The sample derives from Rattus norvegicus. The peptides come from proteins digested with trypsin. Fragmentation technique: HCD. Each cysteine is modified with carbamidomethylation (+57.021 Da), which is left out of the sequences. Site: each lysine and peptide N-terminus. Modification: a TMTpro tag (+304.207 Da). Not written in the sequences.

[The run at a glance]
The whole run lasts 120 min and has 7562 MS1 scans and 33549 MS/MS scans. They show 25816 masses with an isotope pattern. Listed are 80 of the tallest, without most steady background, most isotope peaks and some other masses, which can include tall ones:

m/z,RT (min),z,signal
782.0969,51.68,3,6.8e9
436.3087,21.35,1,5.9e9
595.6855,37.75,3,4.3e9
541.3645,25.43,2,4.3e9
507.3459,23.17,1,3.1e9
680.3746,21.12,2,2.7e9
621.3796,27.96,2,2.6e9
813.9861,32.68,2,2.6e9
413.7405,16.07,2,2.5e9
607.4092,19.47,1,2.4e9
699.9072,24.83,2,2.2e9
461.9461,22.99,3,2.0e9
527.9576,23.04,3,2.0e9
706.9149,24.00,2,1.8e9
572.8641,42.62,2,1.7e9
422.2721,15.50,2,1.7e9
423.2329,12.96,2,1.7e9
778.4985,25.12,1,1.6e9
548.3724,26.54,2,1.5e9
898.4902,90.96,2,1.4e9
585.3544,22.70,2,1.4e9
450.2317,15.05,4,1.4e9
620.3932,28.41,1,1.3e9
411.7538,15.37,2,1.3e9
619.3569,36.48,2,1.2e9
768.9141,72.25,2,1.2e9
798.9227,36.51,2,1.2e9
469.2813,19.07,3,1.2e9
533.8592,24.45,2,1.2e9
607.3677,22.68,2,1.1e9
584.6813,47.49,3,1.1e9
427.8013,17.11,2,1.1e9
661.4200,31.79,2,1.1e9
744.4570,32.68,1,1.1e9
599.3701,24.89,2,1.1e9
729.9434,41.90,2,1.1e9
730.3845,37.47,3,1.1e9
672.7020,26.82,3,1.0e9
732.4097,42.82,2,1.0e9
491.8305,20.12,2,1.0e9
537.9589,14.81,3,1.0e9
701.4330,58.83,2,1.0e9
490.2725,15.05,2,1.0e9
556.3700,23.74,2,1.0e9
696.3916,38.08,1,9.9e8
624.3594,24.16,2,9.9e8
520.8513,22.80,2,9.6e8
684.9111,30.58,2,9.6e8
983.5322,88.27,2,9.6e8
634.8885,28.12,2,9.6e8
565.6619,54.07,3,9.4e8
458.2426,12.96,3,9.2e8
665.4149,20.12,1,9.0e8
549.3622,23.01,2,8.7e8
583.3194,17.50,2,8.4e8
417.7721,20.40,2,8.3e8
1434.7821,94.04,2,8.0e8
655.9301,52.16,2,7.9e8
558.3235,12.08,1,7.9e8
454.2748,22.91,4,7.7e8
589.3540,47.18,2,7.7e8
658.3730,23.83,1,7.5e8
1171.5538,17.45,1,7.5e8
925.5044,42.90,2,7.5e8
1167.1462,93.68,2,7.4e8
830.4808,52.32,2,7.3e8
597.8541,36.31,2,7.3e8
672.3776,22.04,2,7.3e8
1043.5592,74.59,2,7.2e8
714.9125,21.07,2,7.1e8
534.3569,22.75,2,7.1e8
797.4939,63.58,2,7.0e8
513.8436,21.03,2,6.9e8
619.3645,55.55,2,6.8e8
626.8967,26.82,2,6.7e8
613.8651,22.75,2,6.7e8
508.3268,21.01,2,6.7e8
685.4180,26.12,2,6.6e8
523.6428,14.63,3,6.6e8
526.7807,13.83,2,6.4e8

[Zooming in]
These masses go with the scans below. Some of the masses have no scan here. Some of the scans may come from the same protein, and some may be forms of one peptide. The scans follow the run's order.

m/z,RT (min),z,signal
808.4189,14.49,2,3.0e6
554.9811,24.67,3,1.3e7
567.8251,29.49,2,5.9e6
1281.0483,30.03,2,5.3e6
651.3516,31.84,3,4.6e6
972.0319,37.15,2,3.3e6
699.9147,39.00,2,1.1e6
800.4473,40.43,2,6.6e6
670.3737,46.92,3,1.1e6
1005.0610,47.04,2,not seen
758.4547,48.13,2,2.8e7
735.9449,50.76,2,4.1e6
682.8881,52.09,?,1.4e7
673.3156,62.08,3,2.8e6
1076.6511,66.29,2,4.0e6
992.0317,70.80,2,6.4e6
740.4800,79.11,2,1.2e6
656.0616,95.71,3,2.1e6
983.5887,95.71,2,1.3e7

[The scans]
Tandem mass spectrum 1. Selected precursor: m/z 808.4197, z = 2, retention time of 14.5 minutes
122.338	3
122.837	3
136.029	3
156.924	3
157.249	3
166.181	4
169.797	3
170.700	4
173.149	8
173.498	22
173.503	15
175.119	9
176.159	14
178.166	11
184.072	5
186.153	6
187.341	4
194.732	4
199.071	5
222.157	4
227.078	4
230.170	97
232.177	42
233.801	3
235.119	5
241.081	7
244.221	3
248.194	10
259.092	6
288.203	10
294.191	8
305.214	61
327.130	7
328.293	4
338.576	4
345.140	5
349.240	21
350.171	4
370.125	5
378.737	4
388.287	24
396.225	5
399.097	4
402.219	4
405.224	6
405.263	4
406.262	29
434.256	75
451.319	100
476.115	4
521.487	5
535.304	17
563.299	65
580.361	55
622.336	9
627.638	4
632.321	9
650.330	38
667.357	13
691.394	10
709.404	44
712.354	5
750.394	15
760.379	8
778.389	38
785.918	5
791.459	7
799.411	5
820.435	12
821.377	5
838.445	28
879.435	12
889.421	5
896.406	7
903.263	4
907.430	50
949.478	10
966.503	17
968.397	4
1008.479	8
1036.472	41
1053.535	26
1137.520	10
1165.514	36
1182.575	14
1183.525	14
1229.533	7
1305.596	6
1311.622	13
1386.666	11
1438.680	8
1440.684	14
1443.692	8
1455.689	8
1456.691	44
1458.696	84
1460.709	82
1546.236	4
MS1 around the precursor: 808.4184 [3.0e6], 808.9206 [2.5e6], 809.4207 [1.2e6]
Possible sequences:
1. EESQEEEK 99%
Fragment assignments: 241.08 int(EE-18), 259.09 int(EE), 305.21 cleaved tag, 327.13 int(ESQ-18), 345.14 int(ESQ), 406.26 a1, 434.26 b1, 451.32 y1, 535.30 a2, 563.30 b2, 580.36 y2, 622.34 a3, 632.32 b3-18, 650.33 b3, 691.39 y3-18, 709.40 y3, 750.39 a4, 760.38 b4-18, 778.39 b4, 799.41 parent-18^2+, 820.44 y4-18, 838.45 y4, 879.44 a5, 889.42 b5-18, 907.43 b5, 949.48 y5-17, 966.50 y5, 1008.48 a6, 1036.47 b6, 1053.54 y6, 1137.52 a7, 1165.51 b7, 1182.58 y7

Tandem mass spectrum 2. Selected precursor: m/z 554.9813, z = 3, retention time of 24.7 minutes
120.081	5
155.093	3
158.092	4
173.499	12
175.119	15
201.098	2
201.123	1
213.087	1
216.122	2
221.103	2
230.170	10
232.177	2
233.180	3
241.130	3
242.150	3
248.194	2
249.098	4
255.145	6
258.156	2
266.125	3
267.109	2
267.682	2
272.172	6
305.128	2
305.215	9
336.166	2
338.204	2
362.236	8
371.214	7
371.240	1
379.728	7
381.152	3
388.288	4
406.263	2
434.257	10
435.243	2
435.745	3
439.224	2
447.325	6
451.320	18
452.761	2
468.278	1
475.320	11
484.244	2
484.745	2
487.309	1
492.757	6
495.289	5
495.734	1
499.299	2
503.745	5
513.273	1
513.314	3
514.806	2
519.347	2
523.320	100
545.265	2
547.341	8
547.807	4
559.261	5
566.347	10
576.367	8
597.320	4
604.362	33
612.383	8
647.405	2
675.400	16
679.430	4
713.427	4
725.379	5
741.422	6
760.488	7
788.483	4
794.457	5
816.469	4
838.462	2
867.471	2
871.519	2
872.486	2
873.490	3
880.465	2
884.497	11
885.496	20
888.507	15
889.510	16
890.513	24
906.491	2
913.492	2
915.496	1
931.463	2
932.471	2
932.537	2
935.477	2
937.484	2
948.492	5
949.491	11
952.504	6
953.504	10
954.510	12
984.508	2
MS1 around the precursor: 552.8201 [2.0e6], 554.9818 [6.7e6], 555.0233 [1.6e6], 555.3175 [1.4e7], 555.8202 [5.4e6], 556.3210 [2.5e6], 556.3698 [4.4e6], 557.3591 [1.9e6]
Possible sequences:
1. GLEHQDLDK 99%
Fragment assignments: 305.22 cleaved tag, 362.24 b1, 371.21 b4^2+, 381.15 int(HQD), 435.24 b5^2+, 447.33 a2, 451.32 y1, 452.76 y5-18^2+, 475.32 b2, 484.24 b6-17^2+, 484.75 b6-17^2+ iso1, 492.76 b6^2+, 566.35 y2, 576.37 a3, 604.36 b3, 679.43 y3, 713.43 a4, 741.42 b4, 794.46 y4, 984.51 b6

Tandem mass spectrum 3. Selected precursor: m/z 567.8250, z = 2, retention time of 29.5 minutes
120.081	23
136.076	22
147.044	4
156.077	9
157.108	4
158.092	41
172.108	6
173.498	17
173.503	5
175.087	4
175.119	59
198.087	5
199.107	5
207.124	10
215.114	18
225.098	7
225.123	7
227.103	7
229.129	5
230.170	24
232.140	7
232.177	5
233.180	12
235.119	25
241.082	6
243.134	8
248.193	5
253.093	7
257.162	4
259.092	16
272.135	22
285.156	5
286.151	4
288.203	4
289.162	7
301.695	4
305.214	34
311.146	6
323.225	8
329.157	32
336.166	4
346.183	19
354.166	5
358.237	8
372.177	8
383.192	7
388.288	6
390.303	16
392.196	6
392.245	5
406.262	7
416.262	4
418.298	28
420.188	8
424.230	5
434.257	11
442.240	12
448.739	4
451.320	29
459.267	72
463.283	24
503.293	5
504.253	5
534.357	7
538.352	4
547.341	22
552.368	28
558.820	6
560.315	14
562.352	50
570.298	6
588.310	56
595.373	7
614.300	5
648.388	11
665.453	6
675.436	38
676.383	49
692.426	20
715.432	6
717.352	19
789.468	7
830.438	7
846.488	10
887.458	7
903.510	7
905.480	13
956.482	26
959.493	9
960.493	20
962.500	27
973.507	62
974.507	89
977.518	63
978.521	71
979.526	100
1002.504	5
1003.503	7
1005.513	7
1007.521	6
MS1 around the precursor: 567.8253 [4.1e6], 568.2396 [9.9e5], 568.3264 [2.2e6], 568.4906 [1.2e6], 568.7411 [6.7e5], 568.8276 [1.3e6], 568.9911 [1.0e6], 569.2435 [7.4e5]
Possible sequences:
1. IEELGGGR 99%
Fragment assignments: 157.11 y1-18, 158.09 y1-17, 175.12 y1, 215.11 y2-17, 232.14 y2, 272.14 y3-17, 285.16 int(LGGG), 289.16 y3, 305.21 cleaved tag, 329.16 y4-17, 346.18 y4, 354.17 int(EEL-18), 372.18 int(EEL), 390.30 a1, 418.30 b1, 442.24 y5-17, 459.27 y5, 547.34 b2, 558.82 parent-18^2+, 570.30 y6-18, 588.31 y6, 648.39 a3, 676.38 b3, 717.35 y7, 789.47 b4, 846.49 b5, 903.51 b6

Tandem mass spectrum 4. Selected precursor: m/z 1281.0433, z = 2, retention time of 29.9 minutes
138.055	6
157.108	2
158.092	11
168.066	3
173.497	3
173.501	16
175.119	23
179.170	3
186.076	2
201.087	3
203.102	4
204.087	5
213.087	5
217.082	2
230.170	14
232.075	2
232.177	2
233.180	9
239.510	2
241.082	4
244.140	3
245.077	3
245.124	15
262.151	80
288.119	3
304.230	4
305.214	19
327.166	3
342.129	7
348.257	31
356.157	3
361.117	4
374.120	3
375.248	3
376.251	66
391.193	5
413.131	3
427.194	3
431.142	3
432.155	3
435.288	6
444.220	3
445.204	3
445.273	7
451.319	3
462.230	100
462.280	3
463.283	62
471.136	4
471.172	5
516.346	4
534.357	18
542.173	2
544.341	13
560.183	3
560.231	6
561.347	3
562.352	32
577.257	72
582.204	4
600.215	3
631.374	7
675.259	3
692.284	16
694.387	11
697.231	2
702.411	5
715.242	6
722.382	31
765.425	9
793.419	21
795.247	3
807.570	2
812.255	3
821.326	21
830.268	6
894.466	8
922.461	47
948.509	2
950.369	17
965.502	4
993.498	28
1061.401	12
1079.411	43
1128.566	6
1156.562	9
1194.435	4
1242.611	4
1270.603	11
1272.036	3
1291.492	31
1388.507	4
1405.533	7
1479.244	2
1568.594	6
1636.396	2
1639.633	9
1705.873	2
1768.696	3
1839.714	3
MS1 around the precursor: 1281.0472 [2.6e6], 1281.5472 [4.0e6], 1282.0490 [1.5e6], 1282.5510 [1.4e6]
Possible sequences:
1. ASVCAEAYNPDEEEDDAESR 99%
Fragment assignments: 157.11 y1-18, 158.09 y1-17, 175.12 y1, 201.09 int(AE), 213.09 int(PD), 217.08 int(ES), 232.08 int(CA), 244.14 y2-18, 245.08 int(DE), 245.12 y2-17, 262.15 y2, 288.12 int(AES), 305.21 cleaved tag, 342.13 int(PDE), 348.26 a1, 361.12 int(CAE), 374.12 int(DEE), 376.25 b1, 391.19 y3, 431.14 int(EDDA), 432.16 int(CAEA), 435.29 a2, 444.22 y4-18, 445.20 y4-17, 445.27 b2-18, 462.23 y4, 463.28 b2, 471.17 int(PDEE), 534.36 a3, 544.34 b3-18, 560.23 y5-17, 562.35 b3, 577.26 y5, 600.22 int(PDEEE), 675.26 y6-17, 692.28 y6, 694.39 a4, 715.24 int(PDEEED), 722.38 b4, 765.43 a5, 793.42 b5, 821.33 y7, 894.47 a6, 922.46 b6, 950.37 y8, 965.50 a7, 993.50 b7, 1061.40 y9-18, 1079.41 y9, 1128.57 a8, 1156.56 b8, 1194.44 y10, 1242.61 a9, 1270.60 b9, 1272.04 parent-18^2+, 1291.49 y11, 1388.51 y12-17, 1405.53 y12, 1568.59 y13, 1639.63 y14, 1839.71 y16

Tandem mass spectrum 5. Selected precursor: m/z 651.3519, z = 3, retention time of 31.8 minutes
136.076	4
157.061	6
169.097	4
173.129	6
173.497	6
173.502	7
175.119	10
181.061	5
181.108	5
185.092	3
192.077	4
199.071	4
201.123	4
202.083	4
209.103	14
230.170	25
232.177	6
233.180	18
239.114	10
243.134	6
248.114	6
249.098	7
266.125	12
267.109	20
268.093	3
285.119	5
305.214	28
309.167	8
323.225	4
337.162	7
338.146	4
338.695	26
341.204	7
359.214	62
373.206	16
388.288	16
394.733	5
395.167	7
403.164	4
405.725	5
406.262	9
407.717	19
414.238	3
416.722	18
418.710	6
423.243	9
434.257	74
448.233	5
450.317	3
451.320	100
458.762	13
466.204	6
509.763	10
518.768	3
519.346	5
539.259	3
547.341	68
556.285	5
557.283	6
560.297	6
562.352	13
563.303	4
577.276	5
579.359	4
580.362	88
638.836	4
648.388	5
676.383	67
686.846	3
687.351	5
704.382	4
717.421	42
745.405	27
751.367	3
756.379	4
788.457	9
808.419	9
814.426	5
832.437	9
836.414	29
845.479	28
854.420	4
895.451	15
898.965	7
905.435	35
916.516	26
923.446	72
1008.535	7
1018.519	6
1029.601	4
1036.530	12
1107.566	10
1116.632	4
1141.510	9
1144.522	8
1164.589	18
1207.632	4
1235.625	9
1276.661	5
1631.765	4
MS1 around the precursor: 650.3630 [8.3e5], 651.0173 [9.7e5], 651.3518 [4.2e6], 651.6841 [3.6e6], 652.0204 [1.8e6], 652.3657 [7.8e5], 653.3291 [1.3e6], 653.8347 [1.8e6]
Possible sequences:
1. EIECSIAGAHEK 99%
Fragment assignments: 173.13 int(SI-28), 181.11 int(AH-28), 201.12 int(SI), 209.10 int(AH), 239.11 int(HE-28), 243.13 int(IE), 249.10 int(HE-18), 266.13 int(GAH), 267.11 int(HE), 305.21 cleaved tag, 337.16 int(AGAH), 338.15 int(AHE), 359.21 y3^2+, 394.73 y4^2+, 395.17 int(GAHE), 403.16 int(IEC), 406.26 a1, 414.24 y5-18^2+, 423.24 y5^2+, 434.26 b1, 451.32 y1, 458.76 y6^2+, 519.35 a2, 547.34 b2, 562.35 y2-18, 580.36 y2, 638.84 y9^2+, 648.39 a3, 676.38 b3, 686.85 b10^2+, 687.35 b10^2+ iso1, 717.42 y3, 751.37 b11^2+, 788.46 y4, 808.42 a4, 836.41 b4, 845.48 y5, 895.45 a5, 905.44 b5-18, 916.52 y6, 923.45 b5, 1008.54 a6, 1018.52 b6-18, 1029.60 y7, 1036.53 b6, 1107.57 b7, 1116.63 y8, 1164.59 b8, 1207.63 a9, 1235.63 b9, 1276.66 y9

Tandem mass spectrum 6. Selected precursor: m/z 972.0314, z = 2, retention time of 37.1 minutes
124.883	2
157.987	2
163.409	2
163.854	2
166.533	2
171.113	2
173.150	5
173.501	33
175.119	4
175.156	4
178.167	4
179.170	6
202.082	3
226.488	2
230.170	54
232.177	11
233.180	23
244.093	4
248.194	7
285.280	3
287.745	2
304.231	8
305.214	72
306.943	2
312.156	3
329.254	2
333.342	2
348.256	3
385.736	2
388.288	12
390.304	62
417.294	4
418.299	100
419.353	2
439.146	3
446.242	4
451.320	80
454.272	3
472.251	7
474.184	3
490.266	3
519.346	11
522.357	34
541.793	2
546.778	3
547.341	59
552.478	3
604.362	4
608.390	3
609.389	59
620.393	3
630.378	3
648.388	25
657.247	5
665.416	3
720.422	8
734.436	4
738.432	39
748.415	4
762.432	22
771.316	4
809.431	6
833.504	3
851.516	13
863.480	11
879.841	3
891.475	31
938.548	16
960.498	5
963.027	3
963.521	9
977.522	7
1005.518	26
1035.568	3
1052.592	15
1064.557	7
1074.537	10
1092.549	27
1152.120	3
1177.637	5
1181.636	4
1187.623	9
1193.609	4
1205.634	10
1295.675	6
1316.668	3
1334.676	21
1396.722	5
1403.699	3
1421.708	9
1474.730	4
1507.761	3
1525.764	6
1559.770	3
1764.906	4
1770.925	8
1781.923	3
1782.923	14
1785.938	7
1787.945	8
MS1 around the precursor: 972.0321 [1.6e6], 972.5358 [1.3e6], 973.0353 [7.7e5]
Possible sequences:
1. IETNENSLESAK 99%
Fragment assignments: 202.08 int(NS), 244.09 int(NE), 305.21 cleaved tag, 390.30 a1, 418.30 b1, 451.32 y1, 474.18 int(ETNE), 519.35 a2, 522.36 y2, 547.34 b2, 609.39 y3, 620.39 a3, 630.38 b3-18, 648.39 b3, 720.42 y4-18, 734.44 a4, 738.43 y4, 762.43 b4, 833.50 y5-18, 851.52 y5, 863.48 a5, 891.48 b5, 938.55 y6, 963.03 parent-18^2+, 963.52 parent-17^2+, 977.52 a6, 1005.52 b6, 1035.57 y7-17, 1052.59 y7, 1064.56 a7, 1074.54 b7-18, 1092.55 b7, 1177.64 a8, 1181.64 y8, 1187.62 b8-18, 1205.63 b8, 1295.68 y9, 1316.67 b9-18, 1334.68 b9, 1396.72 y10, 1403.70 b10-18, 1421.71 b10, 1474.73 b11-18, 1507.76 y11-18, 1525.76 y11

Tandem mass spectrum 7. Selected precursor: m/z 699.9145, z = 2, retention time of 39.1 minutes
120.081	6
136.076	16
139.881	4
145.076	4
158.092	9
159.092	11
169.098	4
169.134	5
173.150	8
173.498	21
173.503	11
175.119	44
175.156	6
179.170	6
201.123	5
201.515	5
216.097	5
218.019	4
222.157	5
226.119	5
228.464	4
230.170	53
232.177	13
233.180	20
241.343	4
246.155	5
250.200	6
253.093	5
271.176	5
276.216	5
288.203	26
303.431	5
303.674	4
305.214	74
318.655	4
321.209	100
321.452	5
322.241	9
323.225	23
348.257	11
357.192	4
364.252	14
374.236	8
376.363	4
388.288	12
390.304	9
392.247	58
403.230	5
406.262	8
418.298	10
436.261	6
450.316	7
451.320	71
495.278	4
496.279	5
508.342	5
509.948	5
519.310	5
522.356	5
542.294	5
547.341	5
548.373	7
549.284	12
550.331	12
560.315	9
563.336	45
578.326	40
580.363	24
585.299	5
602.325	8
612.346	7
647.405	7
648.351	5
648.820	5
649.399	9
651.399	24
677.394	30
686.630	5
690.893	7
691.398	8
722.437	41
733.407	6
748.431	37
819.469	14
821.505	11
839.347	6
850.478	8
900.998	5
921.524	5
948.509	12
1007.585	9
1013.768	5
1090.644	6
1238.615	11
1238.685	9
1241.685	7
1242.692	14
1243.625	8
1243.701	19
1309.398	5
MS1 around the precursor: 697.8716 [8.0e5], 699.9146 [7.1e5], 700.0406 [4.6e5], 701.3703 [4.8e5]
Possible sequences:
1. SWVAAEK 99%
Fragment assignments: 159.09 imm W, 305.21 cleaved tag, 357.19 int(WVA), 364.25 a1, 392.25 b1, 451.32 y1, 550.33 a2, 560.32 b2-18, 563.34 y2-17, 578.33 b2, 580.36 y2, 649.40 a3, 651.40 y3, 677.39 b3, 691.40 parent-17^2+, 722.44 y4, 748.43 b4, 819.47 b5, 821.51 y5, 948.51 b6, 1007.59 y6

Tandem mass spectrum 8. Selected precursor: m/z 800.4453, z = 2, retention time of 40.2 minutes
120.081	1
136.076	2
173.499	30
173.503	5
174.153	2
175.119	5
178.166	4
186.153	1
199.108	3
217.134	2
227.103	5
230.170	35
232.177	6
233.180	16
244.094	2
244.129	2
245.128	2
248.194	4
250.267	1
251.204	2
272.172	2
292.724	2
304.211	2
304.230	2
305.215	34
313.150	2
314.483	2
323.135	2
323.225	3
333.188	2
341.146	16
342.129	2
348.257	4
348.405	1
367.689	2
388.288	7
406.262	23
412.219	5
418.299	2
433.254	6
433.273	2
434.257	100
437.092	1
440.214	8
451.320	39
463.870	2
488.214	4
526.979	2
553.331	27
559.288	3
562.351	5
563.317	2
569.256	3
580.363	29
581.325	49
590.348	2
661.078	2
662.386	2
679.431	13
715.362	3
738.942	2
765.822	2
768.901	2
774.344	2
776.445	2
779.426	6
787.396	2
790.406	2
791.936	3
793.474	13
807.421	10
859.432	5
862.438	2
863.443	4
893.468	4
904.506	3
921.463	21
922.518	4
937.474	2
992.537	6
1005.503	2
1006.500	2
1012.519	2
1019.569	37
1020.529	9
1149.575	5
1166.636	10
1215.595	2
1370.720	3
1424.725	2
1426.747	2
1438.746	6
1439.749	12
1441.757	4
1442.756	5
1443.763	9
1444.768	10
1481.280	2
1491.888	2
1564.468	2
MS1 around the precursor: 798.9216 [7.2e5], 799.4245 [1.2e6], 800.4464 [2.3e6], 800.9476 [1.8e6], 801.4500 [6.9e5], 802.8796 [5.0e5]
Possible sequences:
1. EFPENVEK 99%
Fragment assignments: 120.08 imm F, 199.11 int(PE-28), 217.13 int(FP-28), 227.10 int(PE), 244.09 int(EN), 245.13 int(FP), 305.22 cleaved tag, 323.14 int(PEN-18), 341.15 int(PEN), 406.26 a1, 434.26 b1, 440.21 int(PENV), 451.32 y1, 488.21 int(FPEN), 553.33 a2, 562.35 y2-18, 563.32 b2-18, 569.26 int(PENVE), 580.36 y2, 581.33 b2, 679.43 y3, 776.45 y4-17, 779.43 a4, 791.94 parent-17^2+, 793.47 y4, 807.42 b4, 893.47 a5, 904.51 y5-18, 921.46 b5, 922.52 y5, 992.54 a6, 1019.57 y6, 1020.53 b6, 1149.58 b7, 1166.64 y7

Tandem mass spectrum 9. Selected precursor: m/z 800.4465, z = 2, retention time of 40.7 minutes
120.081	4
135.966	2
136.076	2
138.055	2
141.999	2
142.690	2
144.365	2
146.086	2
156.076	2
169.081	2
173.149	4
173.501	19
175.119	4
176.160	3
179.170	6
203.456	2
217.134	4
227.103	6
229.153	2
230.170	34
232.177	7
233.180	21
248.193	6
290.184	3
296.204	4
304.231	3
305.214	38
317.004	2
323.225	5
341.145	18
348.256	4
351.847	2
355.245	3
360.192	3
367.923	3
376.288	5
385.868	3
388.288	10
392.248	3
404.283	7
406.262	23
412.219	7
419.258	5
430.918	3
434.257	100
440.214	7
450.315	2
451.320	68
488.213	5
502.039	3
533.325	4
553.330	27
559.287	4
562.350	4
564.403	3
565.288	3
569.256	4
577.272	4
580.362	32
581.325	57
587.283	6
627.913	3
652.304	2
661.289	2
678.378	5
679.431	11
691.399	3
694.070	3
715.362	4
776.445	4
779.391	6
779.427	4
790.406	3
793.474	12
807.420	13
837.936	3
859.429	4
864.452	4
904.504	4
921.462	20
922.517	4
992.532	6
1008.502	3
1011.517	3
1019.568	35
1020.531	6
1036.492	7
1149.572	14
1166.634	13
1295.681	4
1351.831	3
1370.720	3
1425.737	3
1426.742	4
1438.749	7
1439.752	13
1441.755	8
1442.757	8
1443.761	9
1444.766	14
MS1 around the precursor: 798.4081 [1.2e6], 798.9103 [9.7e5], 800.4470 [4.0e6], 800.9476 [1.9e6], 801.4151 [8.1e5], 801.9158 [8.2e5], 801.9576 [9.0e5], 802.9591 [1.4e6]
Same precursor as scan 8 and at about the same time. Shared peaks include that scan's b7, y1, y2, y3, y4, y5, y6 and y7.
Possible sequences:
1. EFPENVEK 99%
Fragment assignments: 120.08 imm F, 227.10 int(PE), 305.21 cleaved tag, 341.15 int(PEN), 406.26 a1, 434.26 b1, 440.21 int(PENV), 451.32 y1, 488.21 int(FPEN), 553.33 a2, 562.35 y2-18, 569.26 int(PENVE), 580.36 y2, 581.33 b2, 678.38 b3, 679.43 y3, 776.45 y4-17, 779.43 a4, 793.47 y4, 807.42 b4, 904.50 y5-18, 921.46 b5, 922.52 y5, 992.53 a6, 1019.57 y6, 1020.53 b6, 1149.57 b7, 1166.63 y7

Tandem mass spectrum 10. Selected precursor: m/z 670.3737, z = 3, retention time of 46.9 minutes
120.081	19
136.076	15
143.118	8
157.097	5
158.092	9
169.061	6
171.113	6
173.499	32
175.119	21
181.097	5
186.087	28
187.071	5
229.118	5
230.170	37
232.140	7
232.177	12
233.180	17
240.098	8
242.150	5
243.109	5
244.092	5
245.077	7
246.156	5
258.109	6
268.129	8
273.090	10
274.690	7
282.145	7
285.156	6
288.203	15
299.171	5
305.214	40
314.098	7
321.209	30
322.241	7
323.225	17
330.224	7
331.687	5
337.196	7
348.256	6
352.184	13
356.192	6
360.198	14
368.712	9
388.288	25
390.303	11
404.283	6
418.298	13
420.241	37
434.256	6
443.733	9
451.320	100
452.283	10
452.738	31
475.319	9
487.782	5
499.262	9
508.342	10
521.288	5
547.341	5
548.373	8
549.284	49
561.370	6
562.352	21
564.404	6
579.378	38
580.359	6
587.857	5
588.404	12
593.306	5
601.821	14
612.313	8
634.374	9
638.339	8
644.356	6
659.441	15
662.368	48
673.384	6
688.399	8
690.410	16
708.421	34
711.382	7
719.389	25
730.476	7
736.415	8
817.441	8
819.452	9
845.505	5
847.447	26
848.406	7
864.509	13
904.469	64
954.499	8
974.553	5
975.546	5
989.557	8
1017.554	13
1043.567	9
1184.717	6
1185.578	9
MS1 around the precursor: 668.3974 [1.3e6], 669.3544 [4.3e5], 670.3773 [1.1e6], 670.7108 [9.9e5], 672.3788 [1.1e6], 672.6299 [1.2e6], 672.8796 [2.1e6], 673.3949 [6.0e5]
Possible sequences:
1. DELGQGLQGVEQK 99%
Fragment assignments: 243.11 int(GQG), 285.16 int(QGV), 299.17 int(LGQ), 305.21 cleaved tag, 356.19 int(LGQG), 420.24 b1, 451.32 y1, 487.78 y6-18^2+, 521.29 a2, 549.28 b2, 561.37 y2-18, 562.35 y2-17, 579.38 y2, 634.37 a3, 644.36 b3-18, 662.37 b3, 690.41 y3-18, 708.42 y3, 719.39 b4, 819.45 a5, 847.45 b5, 864.51 y5, 904.47 b6, 974.55 y6-18, 975.55 y6-17, 989.56 a7, 1017.55 b7

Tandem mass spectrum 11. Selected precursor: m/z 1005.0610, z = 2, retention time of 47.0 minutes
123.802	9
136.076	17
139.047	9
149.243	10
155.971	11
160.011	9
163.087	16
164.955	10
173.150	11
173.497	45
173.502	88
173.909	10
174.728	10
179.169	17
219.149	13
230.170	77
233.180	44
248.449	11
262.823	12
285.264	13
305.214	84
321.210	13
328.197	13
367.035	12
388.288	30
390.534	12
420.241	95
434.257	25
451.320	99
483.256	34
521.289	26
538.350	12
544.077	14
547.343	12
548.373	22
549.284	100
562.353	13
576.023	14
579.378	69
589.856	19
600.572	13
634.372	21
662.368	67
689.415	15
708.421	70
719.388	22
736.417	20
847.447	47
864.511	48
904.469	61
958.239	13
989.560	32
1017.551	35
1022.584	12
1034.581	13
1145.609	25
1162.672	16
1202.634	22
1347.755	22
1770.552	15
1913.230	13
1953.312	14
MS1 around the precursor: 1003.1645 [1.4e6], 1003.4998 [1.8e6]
Same neutral mass as scan 10, at another charge and at about the same time. Recurring here: scan 10's b4, b5, b6, b7, y1, y2, y3 and y5.
Possible sequences:
1. DELGQGLQGVEQK 99%
Fragment assignments: 305.21 cleaved tag, 420.24 b1, 451.32 y1, 521.29 a2, 549.28 b2, 562.35 y2-17, 579.38 y2, 634.37 a3, 662.37 b3, 708.42 y3, 719.39 b4, 847.45 b5, 864.51 y5, 904.47 b6, 989.56 a7, 1017.55 b7, 1145.61 b8, 1162.67 y8, 1202.63 b9, 1347.76 y10

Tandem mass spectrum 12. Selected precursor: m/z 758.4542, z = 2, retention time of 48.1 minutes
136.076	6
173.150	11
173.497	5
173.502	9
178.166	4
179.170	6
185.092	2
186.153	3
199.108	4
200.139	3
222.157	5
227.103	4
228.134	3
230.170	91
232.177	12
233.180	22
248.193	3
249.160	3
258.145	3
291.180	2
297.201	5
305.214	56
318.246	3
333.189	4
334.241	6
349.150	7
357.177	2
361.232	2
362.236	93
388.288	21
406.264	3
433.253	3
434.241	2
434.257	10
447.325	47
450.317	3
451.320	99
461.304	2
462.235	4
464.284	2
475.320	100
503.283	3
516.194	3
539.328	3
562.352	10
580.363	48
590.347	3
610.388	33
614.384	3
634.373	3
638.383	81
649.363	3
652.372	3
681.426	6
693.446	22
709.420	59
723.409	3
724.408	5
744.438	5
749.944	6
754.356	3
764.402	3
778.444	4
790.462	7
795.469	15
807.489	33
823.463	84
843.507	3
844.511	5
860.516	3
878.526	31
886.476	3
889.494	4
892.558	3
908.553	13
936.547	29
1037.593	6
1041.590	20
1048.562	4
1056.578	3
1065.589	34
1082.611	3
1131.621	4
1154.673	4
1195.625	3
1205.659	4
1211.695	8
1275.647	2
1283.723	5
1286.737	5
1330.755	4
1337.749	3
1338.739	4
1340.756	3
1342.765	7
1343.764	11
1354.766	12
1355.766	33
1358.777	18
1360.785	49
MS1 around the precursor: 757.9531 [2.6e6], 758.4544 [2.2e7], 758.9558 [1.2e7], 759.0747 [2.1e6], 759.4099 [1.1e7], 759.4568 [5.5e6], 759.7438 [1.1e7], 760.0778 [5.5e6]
Possible sequences:
1. GLNAYLEK 95%
Fragment assignments: 136.08 imm Y, 200.14 int(LN-28), 228.13 int(LN), 305.21 cleaved tag, 334.24 a1, 349.15 int(NAY), 362.24 b1, 447.33 a2, 451.32 y1, 462.24 int(LNAY), 475.32 b2, 562.35 y2-18, 580.36 y2, 693.45 y3, 749.94 parent-17^2+, 795.47 a5, 823.46 b5, 908.55 a6, 936.55 b6, 1037.59 a7, 1041.59 y6, 1048.56 b7-17, 1065.59 b7, 1154.67 y7

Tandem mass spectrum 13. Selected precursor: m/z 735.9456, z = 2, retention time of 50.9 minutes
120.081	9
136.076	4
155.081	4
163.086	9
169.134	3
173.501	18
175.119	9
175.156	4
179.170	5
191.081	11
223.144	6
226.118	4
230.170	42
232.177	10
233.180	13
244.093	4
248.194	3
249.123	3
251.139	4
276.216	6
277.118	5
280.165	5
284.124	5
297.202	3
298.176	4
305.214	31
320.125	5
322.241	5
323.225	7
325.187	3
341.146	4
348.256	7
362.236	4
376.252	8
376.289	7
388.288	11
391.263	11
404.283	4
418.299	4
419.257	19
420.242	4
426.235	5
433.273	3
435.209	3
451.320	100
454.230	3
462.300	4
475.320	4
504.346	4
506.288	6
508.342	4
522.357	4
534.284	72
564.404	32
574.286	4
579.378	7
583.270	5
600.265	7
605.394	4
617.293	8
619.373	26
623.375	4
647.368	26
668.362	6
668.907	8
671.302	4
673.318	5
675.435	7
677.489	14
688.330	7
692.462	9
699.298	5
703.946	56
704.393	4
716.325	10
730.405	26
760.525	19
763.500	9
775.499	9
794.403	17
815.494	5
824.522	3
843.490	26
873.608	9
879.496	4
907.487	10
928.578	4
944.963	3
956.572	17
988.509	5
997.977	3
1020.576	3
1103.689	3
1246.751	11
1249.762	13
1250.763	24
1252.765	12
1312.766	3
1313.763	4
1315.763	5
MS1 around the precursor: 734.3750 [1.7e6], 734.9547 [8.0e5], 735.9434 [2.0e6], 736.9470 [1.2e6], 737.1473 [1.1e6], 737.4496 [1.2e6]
Possible sequences:
1. NDIM(ox)LIK 55%
2. NDLM(ox)LIK 15%
3. NDIM(ox)LLK 15%
4. NDLM(ox)LLK 15%
Fragment assignments (first sequence): 305.21 cleaved tag, 391.26 a1, 419.26 b1, 451.32 y1, 506.29 a2, 534.28 b2, 564.40 y2, 619.37 a3, 647.37 b3, 677.49 y3, 703.95 parent-64^2+, 730.41 b4-64, 760.53 y4-64, 794.40 b4, 824.52 y4, 843.49 b5-64, 873.61 y5-64, 879.50 a5, 907.49 b5, 956.57 b6-64, 1020.58 b6

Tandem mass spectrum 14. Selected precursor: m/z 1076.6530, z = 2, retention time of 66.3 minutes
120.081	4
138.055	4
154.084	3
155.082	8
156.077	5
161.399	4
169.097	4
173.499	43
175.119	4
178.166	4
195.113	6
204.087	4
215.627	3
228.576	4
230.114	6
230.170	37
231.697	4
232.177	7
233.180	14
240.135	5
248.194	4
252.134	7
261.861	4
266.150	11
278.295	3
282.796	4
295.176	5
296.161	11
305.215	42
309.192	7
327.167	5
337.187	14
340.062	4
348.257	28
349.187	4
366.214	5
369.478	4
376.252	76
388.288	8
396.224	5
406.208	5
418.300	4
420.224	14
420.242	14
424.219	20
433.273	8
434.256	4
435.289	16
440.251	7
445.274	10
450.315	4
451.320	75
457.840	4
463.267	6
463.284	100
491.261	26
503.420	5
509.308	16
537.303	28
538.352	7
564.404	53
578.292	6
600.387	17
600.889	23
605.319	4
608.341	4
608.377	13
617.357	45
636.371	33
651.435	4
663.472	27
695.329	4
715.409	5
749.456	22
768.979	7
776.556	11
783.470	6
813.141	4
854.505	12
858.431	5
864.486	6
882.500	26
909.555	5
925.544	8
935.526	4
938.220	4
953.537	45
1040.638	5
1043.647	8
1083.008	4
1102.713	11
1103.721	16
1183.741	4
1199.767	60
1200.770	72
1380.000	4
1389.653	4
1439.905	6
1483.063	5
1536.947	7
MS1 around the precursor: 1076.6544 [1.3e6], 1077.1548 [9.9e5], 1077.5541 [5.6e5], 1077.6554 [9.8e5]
Possible sequences:
1. ASPGPPAAPPTQLVLK 99%
Fragment assignments: 155.08 int(PG), 169.10 int(PA), 195.11 int(PP), 230.11 int(TQ), 240.14 int(PAA), 252.13 int(PGP), 266.15 int(PPA), 296.16 int(PPT), 305.22 cleaved tag, 327.17 int(PTQ), 337.19 int(PPAA), 348.26 a1, 349.19 int(PGPP), 376.25 b1, 420.22 int(PGPPA), 424.22 int(PPTQ), 435.29 a2, 440.25 int(PTQL), 445.27 b2-18, 451.32 y1, 463.28 b2, 491.26 int(PGPPAA), 537.30 int(PPTQL), 564.40 y2, 600.39 y8^2+, 600.89 y8^2+ iso1, 617.36 b4, 636.37 int(PPTQLV), 663.47 y3, 776.56 y4, 854.51 a7, 864.49 b7-18, 882.50 b7, 925.54 a8, 935.53 b8-18, 953.54 b8, 1102.71 y7, 1199.77 y8, 1200.77 y8 iso1

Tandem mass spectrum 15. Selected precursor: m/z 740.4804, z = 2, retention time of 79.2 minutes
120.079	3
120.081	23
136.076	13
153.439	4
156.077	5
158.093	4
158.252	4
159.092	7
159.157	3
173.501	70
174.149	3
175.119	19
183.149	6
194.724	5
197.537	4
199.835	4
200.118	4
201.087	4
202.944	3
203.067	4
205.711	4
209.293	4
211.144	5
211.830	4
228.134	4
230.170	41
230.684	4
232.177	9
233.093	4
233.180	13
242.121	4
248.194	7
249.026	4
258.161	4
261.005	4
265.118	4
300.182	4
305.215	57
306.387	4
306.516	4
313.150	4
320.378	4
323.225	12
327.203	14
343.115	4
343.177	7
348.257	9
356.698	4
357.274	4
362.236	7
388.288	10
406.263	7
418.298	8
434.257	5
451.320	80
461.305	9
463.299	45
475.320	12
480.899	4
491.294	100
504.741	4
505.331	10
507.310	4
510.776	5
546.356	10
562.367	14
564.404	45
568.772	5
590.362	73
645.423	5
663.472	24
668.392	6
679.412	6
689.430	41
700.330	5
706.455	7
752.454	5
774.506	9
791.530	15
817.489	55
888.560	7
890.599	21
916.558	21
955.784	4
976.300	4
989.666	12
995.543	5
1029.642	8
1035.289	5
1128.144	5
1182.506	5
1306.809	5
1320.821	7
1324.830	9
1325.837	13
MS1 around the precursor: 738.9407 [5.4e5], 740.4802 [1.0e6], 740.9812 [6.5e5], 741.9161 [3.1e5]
Possible sequences:
1. WVVQVLK 99%
Fragment assignments: 159.09 imm W, 228.13 int(VQ), 305.22 cleaved tag, 327.20 int(VVQ), 451.32 y1, 463.30 a1, 491.29 b1, 562.37 a2, 564.40 y2, 590.36 b2, 663.47 y3, 689.43 b3, 774.51 y4-17, 791.53 y4, 817.49 b4, 888.56 a5, 890.60 y5, 916.56 b5, 989.67 y6, 1029.64 b6

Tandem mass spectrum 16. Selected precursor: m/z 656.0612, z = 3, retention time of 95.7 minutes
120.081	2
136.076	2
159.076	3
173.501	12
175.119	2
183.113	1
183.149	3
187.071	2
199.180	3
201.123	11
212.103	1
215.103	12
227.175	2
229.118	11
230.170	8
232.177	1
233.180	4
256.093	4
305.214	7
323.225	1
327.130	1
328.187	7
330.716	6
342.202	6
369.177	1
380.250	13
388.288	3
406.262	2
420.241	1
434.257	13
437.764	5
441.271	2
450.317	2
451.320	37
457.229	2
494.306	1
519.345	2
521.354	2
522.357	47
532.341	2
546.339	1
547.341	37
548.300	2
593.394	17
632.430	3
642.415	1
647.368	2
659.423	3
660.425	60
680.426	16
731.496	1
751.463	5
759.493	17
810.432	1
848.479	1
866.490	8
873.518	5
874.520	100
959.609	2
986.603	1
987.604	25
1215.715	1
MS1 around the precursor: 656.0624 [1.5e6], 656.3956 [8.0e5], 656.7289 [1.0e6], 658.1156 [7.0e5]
Possible sequences:
1. ELLVDLIDASAAK 99%
Fragment assignments: 159.08 int(AS), 187.07 int(DA), 199.18 int(LL-28), 201.12 int(DL-28), 215.10 int(VD), 227.18 int(LL), 229.12 int(DL), 305.21 cleaved tag, 328.19 int(LVD), 342.20 int(DLI), 406.26 a1, 434.26 b1, 441.27 int(LLVD), 451.32 y1, 457.23 int(DLID), 519.35 a2, 522.36 y2, 547.34 b2, 593.39 y3, 632.43 a3, 642.42 b3-18, 660.43 b3, 680.43 y4, 731.50 a4, 751.46 y5, 759.49 b4, 848.48 y6-18, 866.49 y6, 874.52 b5, 959.61 a6, 987.60 b6, 1215.72 b8

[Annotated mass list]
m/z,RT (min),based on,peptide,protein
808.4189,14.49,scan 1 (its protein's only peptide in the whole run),EESQEEEK,Rsph10b (rests on one peptide)
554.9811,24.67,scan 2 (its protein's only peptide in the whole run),GLEHQDLDK,Cep97 (rests on one peptide)
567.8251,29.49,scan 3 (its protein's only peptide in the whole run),IEELGGGR,Ssh2 (rests on one peptide)
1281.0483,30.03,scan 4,ASVCAEAYNPDEEEDDAESR,Prkar2b
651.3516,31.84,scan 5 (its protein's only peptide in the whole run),EIECSIAGAHEK,Thoc7 (rests on one peptide)
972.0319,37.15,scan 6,IETNENSLESAK,Ckap4
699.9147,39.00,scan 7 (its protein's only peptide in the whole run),SWVAAEK,Myof (rests on one peptide)
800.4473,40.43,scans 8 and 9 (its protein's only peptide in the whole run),EFPENVEK,Htatsf1 (rests on one peptide)
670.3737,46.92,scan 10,DELGQGLQGVEQK,Ckap4
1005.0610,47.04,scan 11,DELGQGLQGVEQK,Ckap4
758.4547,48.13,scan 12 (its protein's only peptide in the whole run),GLNAYLEK,Dnah12 (rests on one peptide)
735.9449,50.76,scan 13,NDIM(ox)LIK (I or L uncertain),"Trypsin (P00761) of Sus scrofa (or a close relative), a contaminant"
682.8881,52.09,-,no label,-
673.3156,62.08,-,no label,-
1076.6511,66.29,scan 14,ASPGPPAAPPTQLVLK,Otud7a
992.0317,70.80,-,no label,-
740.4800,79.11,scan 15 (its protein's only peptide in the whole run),WVVQVLK,Fmo1 (rests on one peptide)
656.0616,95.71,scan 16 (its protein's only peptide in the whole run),ELLVDLIDASAAK,Plxnd1 (rests on one peptide)
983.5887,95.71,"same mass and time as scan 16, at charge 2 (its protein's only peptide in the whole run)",ELLVDLIDASAAK,Plxnd1 (rests on one peptide)

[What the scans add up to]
- Scans 6, 10 and 11: 2 peptides of Cytoskeleton-associated protein 4 (Ckap4, D3ZH41). These scans cover residues 128-140 and 540-551 of its 575 residues.